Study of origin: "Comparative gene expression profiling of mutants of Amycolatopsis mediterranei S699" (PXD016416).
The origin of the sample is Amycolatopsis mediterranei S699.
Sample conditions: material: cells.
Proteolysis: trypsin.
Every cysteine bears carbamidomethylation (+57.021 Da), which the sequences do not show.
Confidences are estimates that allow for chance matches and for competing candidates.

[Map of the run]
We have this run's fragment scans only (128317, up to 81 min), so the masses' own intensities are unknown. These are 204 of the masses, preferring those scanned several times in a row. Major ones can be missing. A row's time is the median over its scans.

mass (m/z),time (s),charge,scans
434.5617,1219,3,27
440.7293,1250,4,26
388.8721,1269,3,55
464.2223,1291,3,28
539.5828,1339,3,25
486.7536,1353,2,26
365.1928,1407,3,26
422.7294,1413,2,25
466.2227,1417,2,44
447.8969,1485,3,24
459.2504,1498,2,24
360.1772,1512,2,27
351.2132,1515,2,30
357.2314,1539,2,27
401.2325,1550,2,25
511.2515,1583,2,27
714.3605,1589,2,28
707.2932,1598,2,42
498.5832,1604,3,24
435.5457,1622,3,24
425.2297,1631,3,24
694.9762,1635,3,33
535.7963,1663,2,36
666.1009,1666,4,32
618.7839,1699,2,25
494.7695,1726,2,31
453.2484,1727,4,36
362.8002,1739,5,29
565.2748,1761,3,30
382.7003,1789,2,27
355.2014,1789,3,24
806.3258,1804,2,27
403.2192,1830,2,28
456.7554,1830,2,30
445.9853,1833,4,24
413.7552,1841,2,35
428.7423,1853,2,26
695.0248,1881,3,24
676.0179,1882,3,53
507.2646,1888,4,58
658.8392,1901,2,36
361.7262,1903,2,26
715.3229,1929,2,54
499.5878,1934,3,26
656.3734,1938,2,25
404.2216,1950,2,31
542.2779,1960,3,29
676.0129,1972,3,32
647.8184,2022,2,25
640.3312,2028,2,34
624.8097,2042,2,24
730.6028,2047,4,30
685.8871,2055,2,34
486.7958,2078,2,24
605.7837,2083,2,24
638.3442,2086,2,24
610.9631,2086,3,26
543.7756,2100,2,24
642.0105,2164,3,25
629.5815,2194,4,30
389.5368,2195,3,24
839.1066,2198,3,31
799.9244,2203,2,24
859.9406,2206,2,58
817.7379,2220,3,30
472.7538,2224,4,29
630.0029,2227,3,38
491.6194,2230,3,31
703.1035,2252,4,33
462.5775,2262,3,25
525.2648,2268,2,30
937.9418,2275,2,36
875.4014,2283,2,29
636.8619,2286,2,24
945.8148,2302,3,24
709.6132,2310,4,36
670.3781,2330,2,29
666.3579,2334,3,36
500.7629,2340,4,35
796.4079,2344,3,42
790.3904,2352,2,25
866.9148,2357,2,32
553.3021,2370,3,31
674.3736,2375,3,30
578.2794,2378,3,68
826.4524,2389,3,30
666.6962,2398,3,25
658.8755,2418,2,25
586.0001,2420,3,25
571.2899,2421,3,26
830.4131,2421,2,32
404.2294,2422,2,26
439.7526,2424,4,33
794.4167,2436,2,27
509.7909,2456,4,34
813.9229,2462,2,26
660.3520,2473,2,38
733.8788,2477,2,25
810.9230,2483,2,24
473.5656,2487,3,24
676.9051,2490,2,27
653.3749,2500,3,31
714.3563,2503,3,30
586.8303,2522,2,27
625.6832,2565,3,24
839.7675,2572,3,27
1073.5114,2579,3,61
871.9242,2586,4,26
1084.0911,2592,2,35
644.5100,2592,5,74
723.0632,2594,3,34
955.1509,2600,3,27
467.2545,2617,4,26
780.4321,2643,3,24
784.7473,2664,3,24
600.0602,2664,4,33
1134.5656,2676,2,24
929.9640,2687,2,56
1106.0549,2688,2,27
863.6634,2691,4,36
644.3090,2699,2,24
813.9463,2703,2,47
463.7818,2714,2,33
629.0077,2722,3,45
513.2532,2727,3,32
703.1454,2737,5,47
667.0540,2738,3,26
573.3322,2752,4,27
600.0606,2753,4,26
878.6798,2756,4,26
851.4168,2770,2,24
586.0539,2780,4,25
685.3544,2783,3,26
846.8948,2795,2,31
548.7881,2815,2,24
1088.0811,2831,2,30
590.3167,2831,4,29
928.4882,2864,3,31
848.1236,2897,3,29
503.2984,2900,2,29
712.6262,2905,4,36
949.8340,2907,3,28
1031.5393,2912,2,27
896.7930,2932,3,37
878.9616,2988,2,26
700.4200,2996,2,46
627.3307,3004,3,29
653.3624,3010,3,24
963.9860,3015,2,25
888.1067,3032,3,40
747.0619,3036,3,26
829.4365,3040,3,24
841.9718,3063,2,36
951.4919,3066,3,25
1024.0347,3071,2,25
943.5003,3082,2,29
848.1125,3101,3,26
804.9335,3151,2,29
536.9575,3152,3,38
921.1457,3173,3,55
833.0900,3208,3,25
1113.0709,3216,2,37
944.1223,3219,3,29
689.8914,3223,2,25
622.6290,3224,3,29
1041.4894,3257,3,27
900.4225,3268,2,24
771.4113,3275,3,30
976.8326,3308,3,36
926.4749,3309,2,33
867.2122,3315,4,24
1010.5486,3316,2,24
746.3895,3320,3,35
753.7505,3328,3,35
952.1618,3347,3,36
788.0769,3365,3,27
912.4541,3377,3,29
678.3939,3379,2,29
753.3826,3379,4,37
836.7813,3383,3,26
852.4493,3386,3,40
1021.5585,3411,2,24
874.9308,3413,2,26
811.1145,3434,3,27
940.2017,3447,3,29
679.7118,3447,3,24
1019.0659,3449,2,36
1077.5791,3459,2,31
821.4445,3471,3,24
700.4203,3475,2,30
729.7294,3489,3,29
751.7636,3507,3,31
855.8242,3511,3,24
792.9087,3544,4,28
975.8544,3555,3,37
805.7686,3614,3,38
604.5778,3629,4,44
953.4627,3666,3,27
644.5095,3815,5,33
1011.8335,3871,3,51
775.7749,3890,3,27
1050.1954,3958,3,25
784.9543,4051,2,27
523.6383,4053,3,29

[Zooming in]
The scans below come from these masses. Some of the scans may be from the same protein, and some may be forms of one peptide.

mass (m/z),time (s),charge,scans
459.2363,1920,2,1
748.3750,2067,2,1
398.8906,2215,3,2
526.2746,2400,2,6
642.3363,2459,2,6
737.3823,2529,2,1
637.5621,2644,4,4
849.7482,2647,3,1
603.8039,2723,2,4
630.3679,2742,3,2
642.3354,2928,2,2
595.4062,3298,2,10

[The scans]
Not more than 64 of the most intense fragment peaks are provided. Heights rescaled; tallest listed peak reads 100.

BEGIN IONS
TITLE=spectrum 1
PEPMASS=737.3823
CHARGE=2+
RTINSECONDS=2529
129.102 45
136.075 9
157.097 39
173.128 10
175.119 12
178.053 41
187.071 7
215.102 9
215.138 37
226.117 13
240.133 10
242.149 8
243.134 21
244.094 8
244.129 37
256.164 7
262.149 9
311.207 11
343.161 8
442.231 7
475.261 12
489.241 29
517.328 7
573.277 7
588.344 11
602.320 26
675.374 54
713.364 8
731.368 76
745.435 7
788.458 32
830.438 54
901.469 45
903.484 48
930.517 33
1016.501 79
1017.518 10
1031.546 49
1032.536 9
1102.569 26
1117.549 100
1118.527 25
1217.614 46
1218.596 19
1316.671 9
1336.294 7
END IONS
Explained peaks:
129.102: a(2)
157.097: b(2)
175.119: y(1)
187.071: int DA
215.138: int LT
226.117: b(3)-H2O
243.134: int EI
244.094: int NE
244.129: b(3)
442.231: y(8)-H2O^2
489.241: y(4)
602.320: y(5)
713.364: y(6)-H2O
731.368: y(6)
830.438: y(7)
901.469: y(8)
1016.501: y(9)
1117.549: y(10)
Match: VGSLTDAVEIANER - 0.99
Probably co-isolated: GVVDAQDLSLNVSR, charge 2, m/z 736.89; its peaks: b(3) 256.164, y(2) 262.149, y(4) 475.261, y(5) 588.344, y(6) 675.374, y(7) 788.458, y(8) 903.484, y(9) 1031.546, y(11) 1217.614, y(12) 1316.671

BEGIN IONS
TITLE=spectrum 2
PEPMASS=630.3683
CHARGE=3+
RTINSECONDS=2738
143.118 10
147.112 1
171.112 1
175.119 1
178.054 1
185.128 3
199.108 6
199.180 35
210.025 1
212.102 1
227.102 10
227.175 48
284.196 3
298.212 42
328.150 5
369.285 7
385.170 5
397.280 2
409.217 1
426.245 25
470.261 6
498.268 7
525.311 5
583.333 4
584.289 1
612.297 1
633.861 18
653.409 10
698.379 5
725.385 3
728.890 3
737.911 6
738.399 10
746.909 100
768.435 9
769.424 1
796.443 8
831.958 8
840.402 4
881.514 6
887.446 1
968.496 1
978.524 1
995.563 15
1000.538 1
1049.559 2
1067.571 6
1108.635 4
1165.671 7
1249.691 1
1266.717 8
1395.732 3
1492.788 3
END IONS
Explained peaks:
143.118: int AV-CO
171.112: int AV
175.119: y(1)
185.128: int LA
199.108: int PE-CO
199.180: a(2)
227.102: int PE
227.175: b(2)
284.196: int LAV
298.212: b(3)
328.150: int PET
369.285: a(4)
385.170: int PETG
397.280: b(4)
409.217: y(4)-NH3
426.245: y(4)
525.311: y(5)
583.333: y(11)^2
612.297: int PETGIN
633.861: y(12)^2
653.409: y(6)
698.379: y(13)^2
737.911: y(14)-H2O^2
738.399: y(14)-NH3^2
746.909: y(14)^2
768.435: y(7)
796.443: y(15)^2
831.958: y(16)^2
881.514: y(8)
978.524: y(9)-NH3
995.563: y(9)
1108.635: y(10)
1165.671: y(11)
1249.691: y(12)-NH3
1266.717: y(12)
1395.732: y(13)
1492.788: y(14)
Match: LLAVPETGINLDKVPGPR - 0.99

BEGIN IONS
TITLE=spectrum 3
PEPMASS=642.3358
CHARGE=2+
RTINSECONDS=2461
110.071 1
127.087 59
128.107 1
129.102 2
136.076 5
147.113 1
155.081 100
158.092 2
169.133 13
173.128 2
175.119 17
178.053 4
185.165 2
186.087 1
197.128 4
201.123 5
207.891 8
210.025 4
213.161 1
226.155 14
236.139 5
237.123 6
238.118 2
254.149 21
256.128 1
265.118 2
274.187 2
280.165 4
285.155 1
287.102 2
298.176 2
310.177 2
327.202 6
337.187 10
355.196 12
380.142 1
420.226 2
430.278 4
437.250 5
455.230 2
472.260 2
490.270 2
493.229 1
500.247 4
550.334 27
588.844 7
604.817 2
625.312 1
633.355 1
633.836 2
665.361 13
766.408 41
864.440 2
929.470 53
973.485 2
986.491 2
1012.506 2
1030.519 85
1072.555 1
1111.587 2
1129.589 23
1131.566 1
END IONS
Explained peaks:
127.087: a(2)
136.076: imm(Y)
155.081: b(2)
158.092: y(1)-NH3
169.133: int PV-CO
173.128: int VT-CO
175.119: y(1)
197.128: int PV
201.123: int VT
226.155: a(3)
236.139: b(3)-H2O
237.123: int TY-CO
254.149: b(3)
265.118: int TY
274.187: y(2)
280.165: int PVT-H2O
298.176: int PVT
327.202: a(4)
337.187: b(4)-H2O
355.196: b(4)
380.142: int YTD
420.226: y(3)-NH3
437.250: y(3)
493.229: int YTDL
500.247: b(5)-H2O
550.334: y(4)
604.817: y(10)-H2O^2
665.361: y(5)
766.408: y(6)
929.470: y(7)
1012.506: y(8)-H2O
1030.519: y(8)
1129.589: y(9)
Match: GPVTYTDLYVR - 0.99

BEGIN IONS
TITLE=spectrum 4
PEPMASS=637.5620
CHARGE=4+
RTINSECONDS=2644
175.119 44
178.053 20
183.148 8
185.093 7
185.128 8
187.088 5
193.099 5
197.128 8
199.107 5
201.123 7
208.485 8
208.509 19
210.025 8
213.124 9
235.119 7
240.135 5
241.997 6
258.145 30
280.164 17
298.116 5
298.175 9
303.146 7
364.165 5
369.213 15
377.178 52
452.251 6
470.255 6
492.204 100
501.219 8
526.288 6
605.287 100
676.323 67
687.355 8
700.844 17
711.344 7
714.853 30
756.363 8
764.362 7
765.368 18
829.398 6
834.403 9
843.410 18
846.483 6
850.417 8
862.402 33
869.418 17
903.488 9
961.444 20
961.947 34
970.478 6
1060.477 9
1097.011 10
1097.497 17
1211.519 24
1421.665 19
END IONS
Explained peaks:
175.119: y(1)
185.093: int PS
185.128: int LA
199.107: int TP
201.123: int VT
235.119: int PH
240.135: b(3)-H2O
258.145: b(3)
280.164: int VTP-H2O
298.175: int VTP
303.146: y(5)^2
369.213: int PSLA
377.178: y(3)
492.204: y(4)
501.219: int PHEH
605.287: y(5)
676.323: y(6)
711.344: y(12)^2
834.403: b(16)-H2O^2
843.410: b(16)^2
862.402: y(7)
961.444: y(16)^2
961.947: y(16)^2+i
1097.011: y(19)^2
1211.519: y(10)
1421.665: y(12)
Match: GVTPSLAPHEHPIGYEWALDSDR - 0.99

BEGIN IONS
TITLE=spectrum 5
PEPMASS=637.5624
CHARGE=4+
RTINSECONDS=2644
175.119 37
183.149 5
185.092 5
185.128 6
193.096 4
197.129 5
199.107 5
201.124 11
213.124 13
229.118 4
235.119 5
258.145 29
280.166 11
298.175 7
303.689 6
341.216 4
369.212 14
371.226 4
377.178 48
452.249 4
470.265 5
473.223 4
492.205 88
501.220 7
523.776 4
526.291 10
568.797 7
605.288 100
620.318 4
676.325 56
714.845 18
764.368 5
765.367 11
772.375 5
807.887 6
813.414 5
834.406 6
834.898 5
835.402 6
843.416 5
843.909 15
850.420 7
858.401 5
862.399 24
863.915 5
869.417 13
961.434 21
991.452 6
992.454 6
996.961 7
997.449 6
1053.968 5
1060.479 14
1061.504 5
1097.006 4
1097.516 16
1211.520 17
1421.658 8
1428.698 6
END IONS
The same precursor as scan 4 and at about the same time. The peaks in common include scan 4's y(3), y(4), y(5), y(6), y(7), y(10), y(12) and y(16)^2.
Explained peaks:
175.119: y(1)
185.092: int PS
185.128: int LA
199.107: int TP
201.124: int VT
229.118: int LD
235.119: int PH
258.145: b(3)
280.166: int VTP-H2O
298.175: int VTP
369.212: int PSLA
377.178: y(3)
492.205: y(4)
501.220: int PHEH
605.288: y(5)
676.325: y(6)
834.406: b(16)-H2O^2
843.416: b(16)^2
862.399: y(7)
961.434: y(16)^2
991.452: y(8)
992.454: y(8)+i
996.961: y(17)^2
1211.520: y(10)
1421.658: y(12)
Match: GVTPSLAPHEHPIGYEWALDSDR - 0.99

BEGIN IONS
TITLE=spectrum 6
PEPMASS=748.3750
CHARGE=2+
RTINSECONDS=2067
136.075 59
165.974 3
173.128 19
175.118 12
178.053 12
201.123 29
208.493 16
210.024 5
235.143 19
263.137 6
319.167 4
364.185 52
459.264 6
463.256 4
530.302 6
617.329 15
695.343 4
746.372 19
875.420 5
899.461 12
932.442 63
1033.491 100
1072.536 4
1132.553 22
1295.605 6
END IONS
Explained peaks:
136.075: imm(Y)
173.128: a(2)
175.118: y(1)
201.123: b(2)
235.143: int YV-CO
263.137: int YV
364.185: b(3)
459.264: y(4)
463.256: b(4)
530.302: y(5)
617.329: y(6)
746.372: y(7)
875.420: y(8)
932.442: y(9)
1033.491: y(10)
1132.553: y(11)
1295.605: y(12)
Match: SLYVTGEESAGQVR - 0.99

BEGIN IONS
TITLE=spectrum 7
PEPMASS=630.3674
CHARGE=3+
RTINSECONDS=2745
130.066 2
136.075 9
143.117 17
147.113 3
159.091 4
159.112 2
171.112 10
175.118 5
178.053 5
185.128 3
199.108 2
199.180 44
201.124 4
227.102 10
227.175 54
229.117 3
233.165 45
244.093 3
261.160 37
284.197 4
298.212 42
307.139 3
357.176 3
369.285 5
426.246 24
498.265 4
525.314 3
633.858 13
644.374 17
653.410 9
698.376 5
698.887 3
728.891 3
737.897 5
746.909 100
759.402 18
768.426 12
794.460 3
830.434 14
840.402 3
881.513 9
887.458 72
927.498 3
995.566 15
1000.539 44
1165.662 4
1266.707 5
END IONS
Same precursor as scan 2 and at about the same time. The peaks in common include that scan's y(7), y(8), y(9), y(11), y(12), y(12)^2, y(13)^2 and y(14)^2.
Explained peaks:
143.117: int AV-CO
171.112: int AV
175.118: y(1)
185.128: int LA
199.108: int PE-CO
199.180: a(2)
201.124: int LD-CO
227.102: int PE
227.175: b(2)
229.117: int LD
284.197: int LAV
298.212: b(3)
426.246: y(4)
525.314: y(5)
633.858: y(12)^2
653.410: y(6)
698.376: y(13)^2
737.897: y(14)-H2O^2
746.909: y(14)^2
768.426: y(7)
881.513: y(8)
995.566: y(9)
1165.662: y(11)
1266.707: y(12)
Match: LLAVPETGINLDKVPGPR - 0.99
Probably co-isolated: FLIGADGEVLAR, charge 2, m/z 630.85; its peaks: b(2) 261.160, y(6) 644.374, y(7) 759.402, y(8) 830.434, y(9) 887.458, y(10) 1000.539

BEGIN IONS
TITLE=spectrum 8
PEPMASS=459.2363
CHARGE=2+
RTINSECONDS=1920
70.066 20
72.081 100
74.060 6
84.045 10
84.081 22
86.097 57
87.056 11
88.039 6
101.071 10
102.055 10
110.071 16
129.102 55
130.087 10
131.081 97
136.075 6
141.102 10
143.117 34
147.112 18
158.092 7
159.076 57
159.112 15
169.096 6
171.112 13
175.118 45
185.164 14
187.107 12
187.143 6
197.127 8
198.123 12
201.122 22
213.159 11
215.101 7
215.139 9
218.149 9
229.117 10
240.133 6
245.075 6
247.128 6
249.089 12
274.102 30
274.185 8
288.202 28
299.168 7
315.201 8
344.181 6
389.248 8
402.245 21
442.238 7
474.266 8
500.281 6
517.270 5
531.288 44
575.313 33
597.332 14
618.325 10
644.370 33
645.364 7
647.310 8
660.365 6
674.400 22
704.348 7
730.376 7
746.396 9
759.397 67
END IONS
Explained peaks:
72.081: imm(V)
84.045: imm(E-H2O)
86.097: imm(L/I)
88.039: imm(D)
101.071: imm(Q)
102.055: imm(E)
131.081: a(2)
158.092: y(1)-NH3
159.076: b(2)
175.118: y(1)
201.122: int DL-CO
229.117: int DL
274.102: b(3)
274.185: y(2)
402.245: y(3)
531.288: y(4)
644.370: y(5)
759.397: y(6)
Match: SADLEQVR - 0.98

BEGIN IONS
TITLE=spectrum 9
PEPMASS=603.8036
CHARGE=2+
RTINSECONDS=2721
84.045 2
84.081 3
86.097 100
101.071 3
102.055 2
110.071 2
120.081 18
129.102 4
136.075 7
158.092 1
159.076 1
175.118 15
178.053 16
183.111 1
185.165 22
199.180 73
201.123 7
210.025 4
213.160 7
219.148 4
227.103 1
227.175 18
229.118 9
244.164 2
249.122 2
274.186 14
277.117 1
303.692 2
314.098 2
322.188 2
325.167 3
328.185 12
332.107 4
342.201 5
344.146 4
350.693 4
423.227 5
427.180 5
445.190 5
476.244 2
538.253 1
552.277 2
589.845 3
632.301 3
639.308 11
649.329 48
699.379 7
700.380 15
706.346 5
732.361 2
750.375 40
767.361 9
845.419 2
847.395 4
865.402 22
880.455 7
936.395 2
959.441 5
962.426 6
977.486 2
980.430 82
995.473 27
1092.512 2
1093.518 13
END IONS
Explained peaks:
84.045: imm(E-H2O)
86.097: imm(L/I)
102.055: imm(E)
120.081: imm(F)
158.092: y(1)-NH3
175.118: y(1)
199.180: a(2)
201.123: int LD-CO
227.103: int PE
227.175: b(2)
229.118: int LD
249.122: int TF
314.098: int DDT-H2O
322.188: y(2)
325.167: y(5)^2
332.107: int DDT
342.201: b(3)
344.146: int LDD
445.190: int LDDT
538.253: y(9)-H2O^2
552.277: y(4)
632.301: y(5)-NH3
649.329: y(5)
732.361: y(6)-H2O
750.375: y(6)
847.395: y(7)-H2O
865.402: y(7)
962.426: y(8)-H2O
980.430: y(8)
1093.518: y(9)
Match: LLDDTPETFR - 0.99
Probably co-isolated: LVDLQYSDVR, charge 2, m/z 604.32; its peaks: b(2) 213.160, y(2) 274.186, b(3) 328.185, y(4) 476.244, y(5) 639.308, y(6) 767.361, y(7) 880.455, y(8) 995.473

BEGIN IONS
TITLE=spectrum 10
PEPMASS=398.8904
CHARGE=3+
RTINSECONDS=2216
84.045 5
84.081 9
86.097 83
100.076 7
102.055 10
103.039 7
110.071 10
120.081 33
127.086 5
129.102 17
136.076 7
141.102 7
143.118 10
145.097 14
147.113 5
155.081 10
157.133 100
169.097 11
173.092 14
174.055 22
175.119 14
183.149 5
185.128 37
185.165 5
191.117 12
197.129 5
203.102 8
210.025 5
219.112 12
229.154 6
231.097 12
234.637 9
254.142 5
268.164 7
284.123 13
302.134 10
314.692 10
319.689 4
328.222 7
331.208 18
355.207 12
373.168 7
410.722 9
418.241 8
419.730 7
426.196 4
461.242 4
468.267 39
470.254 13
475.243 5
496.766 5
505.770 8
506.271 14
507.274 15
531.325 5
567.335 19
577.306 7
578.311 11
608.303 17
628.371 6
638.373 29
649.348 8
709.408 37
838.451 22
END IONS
Explained peaks:
84.045: imm(E-H2O)
86.097: imm(L/I)
102.055: imm(E)
110.071: imm(H)
145.097: int AT-CO
155.081: int AT-H2O
157.133: a(2)
173.092: int AT
175.119: y(1)
185.128: b(2)
203.102: int TE-CO
231.097: int TE
234.637: y(4)^2
284.123: int ATE-H2O
302.134: int ATE
319.689: y(6)^2
331.208: y(3)
355.207: y(7)^2
373.168: int ATEA
410.722: y(8)-H2O^2
419.730: y(8)^2
461.242: b(10)^2
468.267: y(4)
470.254: y(9)^2
496.766: y(10)-H2O^2
505.770: y(10)^2
567.335: y(5)
638.373: y(6)
709.408: y(7)
838.451: y(8)
Match: ALATEAAVHGVR - 0.99

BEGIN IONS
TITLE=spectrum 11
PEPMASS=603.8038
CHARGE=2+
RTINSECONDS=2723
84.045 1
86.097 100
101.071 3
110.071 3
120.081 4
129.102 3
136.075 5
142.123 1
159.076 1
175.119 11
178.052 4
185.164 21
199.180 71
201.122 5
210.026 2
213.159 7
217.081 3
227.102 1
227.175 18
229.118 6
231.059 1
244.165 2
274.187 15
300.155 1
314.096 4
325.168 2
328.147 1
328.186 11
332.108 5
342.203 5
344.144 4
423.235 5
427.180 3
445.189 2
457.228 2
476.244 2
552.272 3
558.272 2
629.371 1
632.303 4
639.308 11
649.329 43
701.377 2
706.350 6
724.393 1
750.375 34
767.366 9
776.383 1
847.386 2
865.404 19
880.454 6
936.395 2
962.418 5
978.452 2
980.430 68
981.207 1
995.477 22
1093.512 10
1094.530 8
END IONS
The same precursor as scan 9 and at about the same time. Shared peaks include scan 9's y(1), y(4), y(5), y(5)^2, y(6), y(7), y(8) and y(9).
Explained peaks:
84.045: imm(E-H2O)
86.097: imm(L/I)
120.081: imm(F)
175.119: y(1)
199.180: a(2)
201.122: int LD-CO
217.081: int DT
227.102: int PE
227.175: b(2)
229.118: int LD
231.059: int DD
314.096: int DDT-H2O
325.168: y(5)^2
328.147: int TPE
332.108: int DDT
342.203: b(3)
344.144: int LDD
423.235: y(3)
445.189: int LDDT
457.228: b(4)
552.272: y(4)
558.272: b(5)
632.303: y(5)-NH3
649.329: y(5)
750.375: y(6)
847.386: y(7)-H2O
865.404: y(7)
962.418: y(8)-H2O
980.430: y(8)
1093.512: y(9)
Match: LLDDTPETFR - 0.99
Probably co-isolated: LVDLQYSDVR, charge 2, m/z 604.32; its peaks: b(2) 213.159, y(2) 274.187, b(3) 328.186, y(4) 476.244, y(5) 639.308, y(6) 767.366, y(7) 880.454, y(8) 995.477

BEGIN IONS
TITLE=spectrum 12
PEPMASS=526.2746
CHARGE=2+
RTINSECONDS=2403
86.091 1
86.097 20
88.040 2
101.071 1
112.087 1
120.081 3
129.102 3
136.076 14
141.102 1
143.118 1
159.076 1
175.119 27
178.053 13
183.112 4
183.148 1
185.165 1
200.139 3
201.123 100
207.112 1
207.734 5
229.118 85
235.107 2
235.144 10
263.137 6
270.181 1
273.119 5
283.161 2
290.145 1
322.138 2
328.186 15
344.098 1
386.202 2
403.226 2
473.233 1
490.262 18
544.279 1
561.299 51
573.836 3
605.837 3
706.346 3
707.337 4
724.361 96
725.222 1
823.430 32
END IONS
Explained peaks:
86.097: imm(L/I)
88.040: a(1)
112.087: imm(R-NH3)
136.076: imm(Y)
159.076: int AS
175.119: y(1)
201.123: a(2)
207.112: int YA-CO
229.118: b(2)
235.107: int YA
235.144: int VY-CO
263.137: int VY
273.119: y(2)-NH3
290.145: y(2)
322.138: int YAS
328.186: b(3)
386.202: y(3)-NH3
403.226: y(3)
490.262: y(4)
544.279: b(5)-H2O
561.299: y(5)
706.346: y(6)-H2O
707.337: y(6)-NH3
724.361: y(6)
823.430: y(7)
Match: DLVYASLDR - 0.99

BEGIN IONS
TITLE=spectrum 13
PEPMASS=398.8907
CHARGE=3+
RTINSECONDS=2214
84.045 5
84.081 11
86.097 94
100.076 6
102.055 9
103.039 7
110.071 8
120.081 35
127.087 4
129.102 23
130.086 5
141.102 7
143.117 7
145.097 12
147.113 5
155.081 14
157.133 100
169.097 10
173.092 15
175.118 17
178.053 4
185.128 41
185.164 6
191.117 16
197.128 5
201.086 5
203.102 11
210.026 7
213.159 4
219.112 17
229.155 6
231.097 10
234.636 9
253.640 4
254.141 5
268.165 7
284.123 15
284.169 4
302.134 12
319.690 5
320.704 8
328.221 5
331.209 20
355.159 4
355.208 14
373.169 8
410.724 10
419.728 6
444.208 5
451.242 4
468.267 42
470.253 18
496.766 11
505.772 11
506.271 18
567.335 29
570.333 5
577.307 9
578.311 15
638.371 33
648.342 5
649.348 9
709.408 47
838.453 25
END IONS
Same precursor as scan 10 and at about the same time. Shared peaks include scan 10's y(6), y(6)^2, y(7), y(7)^2, y(8), y(8)^2, y(9)^2 and y(10)^2.
Explained peaks:
84.045: imm(E-H2O)
86.097: imm(L/I)
102.055: imm(E)
110.071: imm(H)
145.097: int AT-CO
155.081: int AT-H2O
157.133: a(2)
173.092: int AT
175.118: y(1)
185.128: b(2)
201.086: int EA
203.102: int TE-CO
231.097: int TE
234.636: y(4)^2
284.123: int ATE-H2O
284.169: y(5)^2
302.134: int ATE
319.690: y(6)^2
331.209: y(3)
355.208: y(7)^2
373.169: int ATEA
410.724: y(8)-H2O^2
419.728: y(8)^2
451.242: y(4)-NH3
468.267: y(4)
470.253: y(9)^2
496.766: y(10)-H2O^2
505.772: y(10)^2
567.335: y(5)
638.371: y(6)
709.408: y(7)
838.453: y(8)
Match: ALATEAAVHGVR - 0.99

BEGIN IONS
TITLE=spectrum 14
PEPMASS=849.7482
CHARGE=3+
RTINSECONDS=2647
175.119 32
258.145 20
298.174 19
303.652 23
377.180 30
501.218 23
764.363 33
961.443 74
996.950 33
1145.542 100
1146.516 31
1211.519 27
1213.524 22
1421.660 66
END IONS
Same neutral mass as scan 5, in a different charge state and at about the same time. Recurring here: scan 5's b(3), y(1), y(3), y(10), y(12), y(16)^2 and y(17)^2.
Explained peaks:
175.119: y(1)
258.145: b(3)
298.174: int VTP
377.180: y(3)
501.218: int PHEH
961.443: y(16)^2
996.950: y(17)^2
1145.542: y(20)^2
1211.519: y(10)
1421.660: y(12)
Match: GVTPSLAPHEHPIGYEWALDSDR - 0.90

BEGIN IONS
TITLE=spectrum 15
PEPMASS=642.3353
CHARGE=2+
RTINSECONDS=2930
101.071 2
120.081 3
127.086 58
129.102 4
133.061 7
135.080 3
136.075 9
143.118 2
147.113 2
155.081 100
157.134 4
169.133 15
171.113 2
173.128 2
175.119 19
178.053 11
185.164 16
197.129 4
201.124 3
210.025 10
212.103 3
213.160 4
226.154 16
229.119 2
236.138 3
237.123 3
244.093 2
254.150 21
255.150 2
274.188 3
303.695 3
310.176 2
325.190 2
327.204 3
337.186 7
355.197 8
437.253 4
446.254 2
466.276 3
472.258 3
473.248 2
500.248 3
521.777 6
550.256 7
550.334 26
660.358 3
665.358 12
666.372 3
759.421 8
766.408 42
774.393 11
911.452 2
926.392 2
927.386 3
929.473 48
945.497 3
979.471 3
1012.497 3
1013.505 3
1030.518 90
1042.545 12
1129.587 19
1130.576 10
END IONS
The same precursor as scan 3, but 8 min later. Shared peaks include that scan's y(2), y(3), y(4), y(5), y(6), y(7), y(8) and y(9).
Explained peaks:
127.086: a(2)
136.075: imm(Y)
155.081: b(2)
169.133: int PV-CO
173.128: int VT-CO
175.119: y(1)
197.129: int PV
201.124: int VT
226.154: a(3)
229.119: int DL
236.138: b(3)-H2O
254.150: b(3)
274.188: y(2)
327.204: a(4)
337.186: b(4)-H2O
355.197: b(4)
437.253: y(3)
500.248: b(5)-H2O
550.334: y(4)
665.358: y(5)
766.408: y(6)
929.473: y(7)
1030.518: y(8)
1129.587: y(9)
Match: GPVTYTDLYVR - 0.99

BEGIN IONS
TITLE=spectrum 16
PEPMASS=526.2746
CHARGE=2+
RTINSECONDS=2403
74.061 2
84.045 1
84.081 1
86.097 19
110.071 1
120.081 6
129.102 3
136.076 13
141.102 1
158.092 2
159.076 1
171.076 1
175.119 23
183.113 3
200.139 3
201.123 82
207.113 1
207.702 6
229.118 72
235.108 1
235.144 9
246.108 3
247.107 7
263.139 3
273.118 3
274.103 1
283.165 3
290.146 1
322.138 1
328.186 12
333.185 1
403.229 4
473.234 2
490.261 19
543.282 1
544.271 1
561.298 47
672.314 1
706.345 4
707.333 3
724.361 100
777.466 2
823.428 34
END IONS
The same precursor as scan 12 and at about the same time. Shared peaks include scan 12's b(3), y(1), y(2), y(3), y(4), y(5), y(6) and y(7).
Explained peaks:
86.097: imm(L/I)
136.076: imm(Y)
158.092: y(1)-NH3
159.076: int AS
175.119: y(1)
201.123: a(2)
207.113: int YA-CO
229.118: b(2)
235.108: int YA
235.144: int VY-CO
263.139: int VY
273.118: y(2)-NH3
290.146: y(2)
322.138: int YAS
328.186: b(3)
403.229: y(3)
473.234: b(4)-H2O
490.261: y(4)
543.282: y(5)-H2O
544.271: b(5)-H2O
561.298: y(5)
706.345: y(6)-H2O
707.333: y(6)-NH3
724.361: y(6)
823.428: y(7)
Match: DLVYASLDR - 0.99

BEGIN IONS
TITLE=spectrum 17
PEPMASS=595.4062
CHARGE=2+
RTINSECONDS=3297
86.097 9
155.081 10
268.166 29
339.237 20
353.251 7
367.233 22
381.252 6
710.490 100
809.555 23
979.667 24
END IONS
Explained peaks:
86.097: imm(L/I)
155.081: int PG
268.166: b(3)
367.233: int PGLV
381.252: b(4)
710.490: y(6)
809.555: y(7)
979.667: y(9)
Match: LPGLVPLVILR - 0.90

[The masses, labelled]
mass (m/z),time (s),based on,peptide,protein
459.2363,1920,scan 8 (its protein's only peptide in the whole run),SADLEQVR,Pyridoxamine 5'-phosphate oxidase putative domain-containing protein (A0A9R0P316) (rests on one peptide)
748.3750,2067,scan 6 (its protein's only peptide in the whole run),SLYVTGEESAGQVR,radA (rests on one peptide)
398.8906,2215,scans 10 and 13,ALATEAAVHGVR,Gamma-glutamyl phosphate reductase (A0A9R0P3J1)
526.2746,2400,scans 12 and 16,DLVYASLDR,Gamma-glutamyl phosphate reductase (A0A9R0P3J1)
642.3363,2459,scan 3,GPVTYTDLYVR,Gamma-glutamyl phosphate reductase (A0A9R0P3J1)
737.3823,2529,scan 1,VGSLTDAVEIANER,Gamma-glutamyl phosphate reductase (A0A9R0P3J1)
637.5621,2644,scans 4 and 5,GVTPSLAPHEHPIGYEWALDSDR,Gamma-glutamyl phosphate reductase (A0A9R0P3J1)
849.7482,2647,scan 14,GVTPSLAPHEHPIGYEWALDSDR,Gamma-glutamyl phosphate reductase (A0A9R0P3J1)
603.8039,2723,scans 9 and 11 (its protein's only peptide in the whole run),LLDDTPETFR,Glyoxalase-like domain-containing protein (A0A9R0NQV7) (rests on one peptide)
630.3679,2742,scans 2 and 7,LLAVPETGINLDKVPGPR,Gamma-glutamyl phosphate reductase (A0A9R0P3J1)
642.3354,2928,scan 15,GPVTYTDLYVR,Gamma-glutamyl phosphate reductase (A0A9R0P3J1)
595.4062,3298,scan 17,LPGLVPLVILR,Gamma-glutamyl phosphate reductase (A0A9R0P3J1)

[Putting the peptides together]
- Scans 1, 2, 3, 4, 5, 7, 10, 12, 13, 14, 15, 16 and 17: 7 peptides of Gamma-glutamyl phosphate reductase (RAM_36295, A0A9R0P3J1). These scans cover residues 196-206, 214-225, 249-257, 289-311, 320-333 and 375-403 of its 410 residues.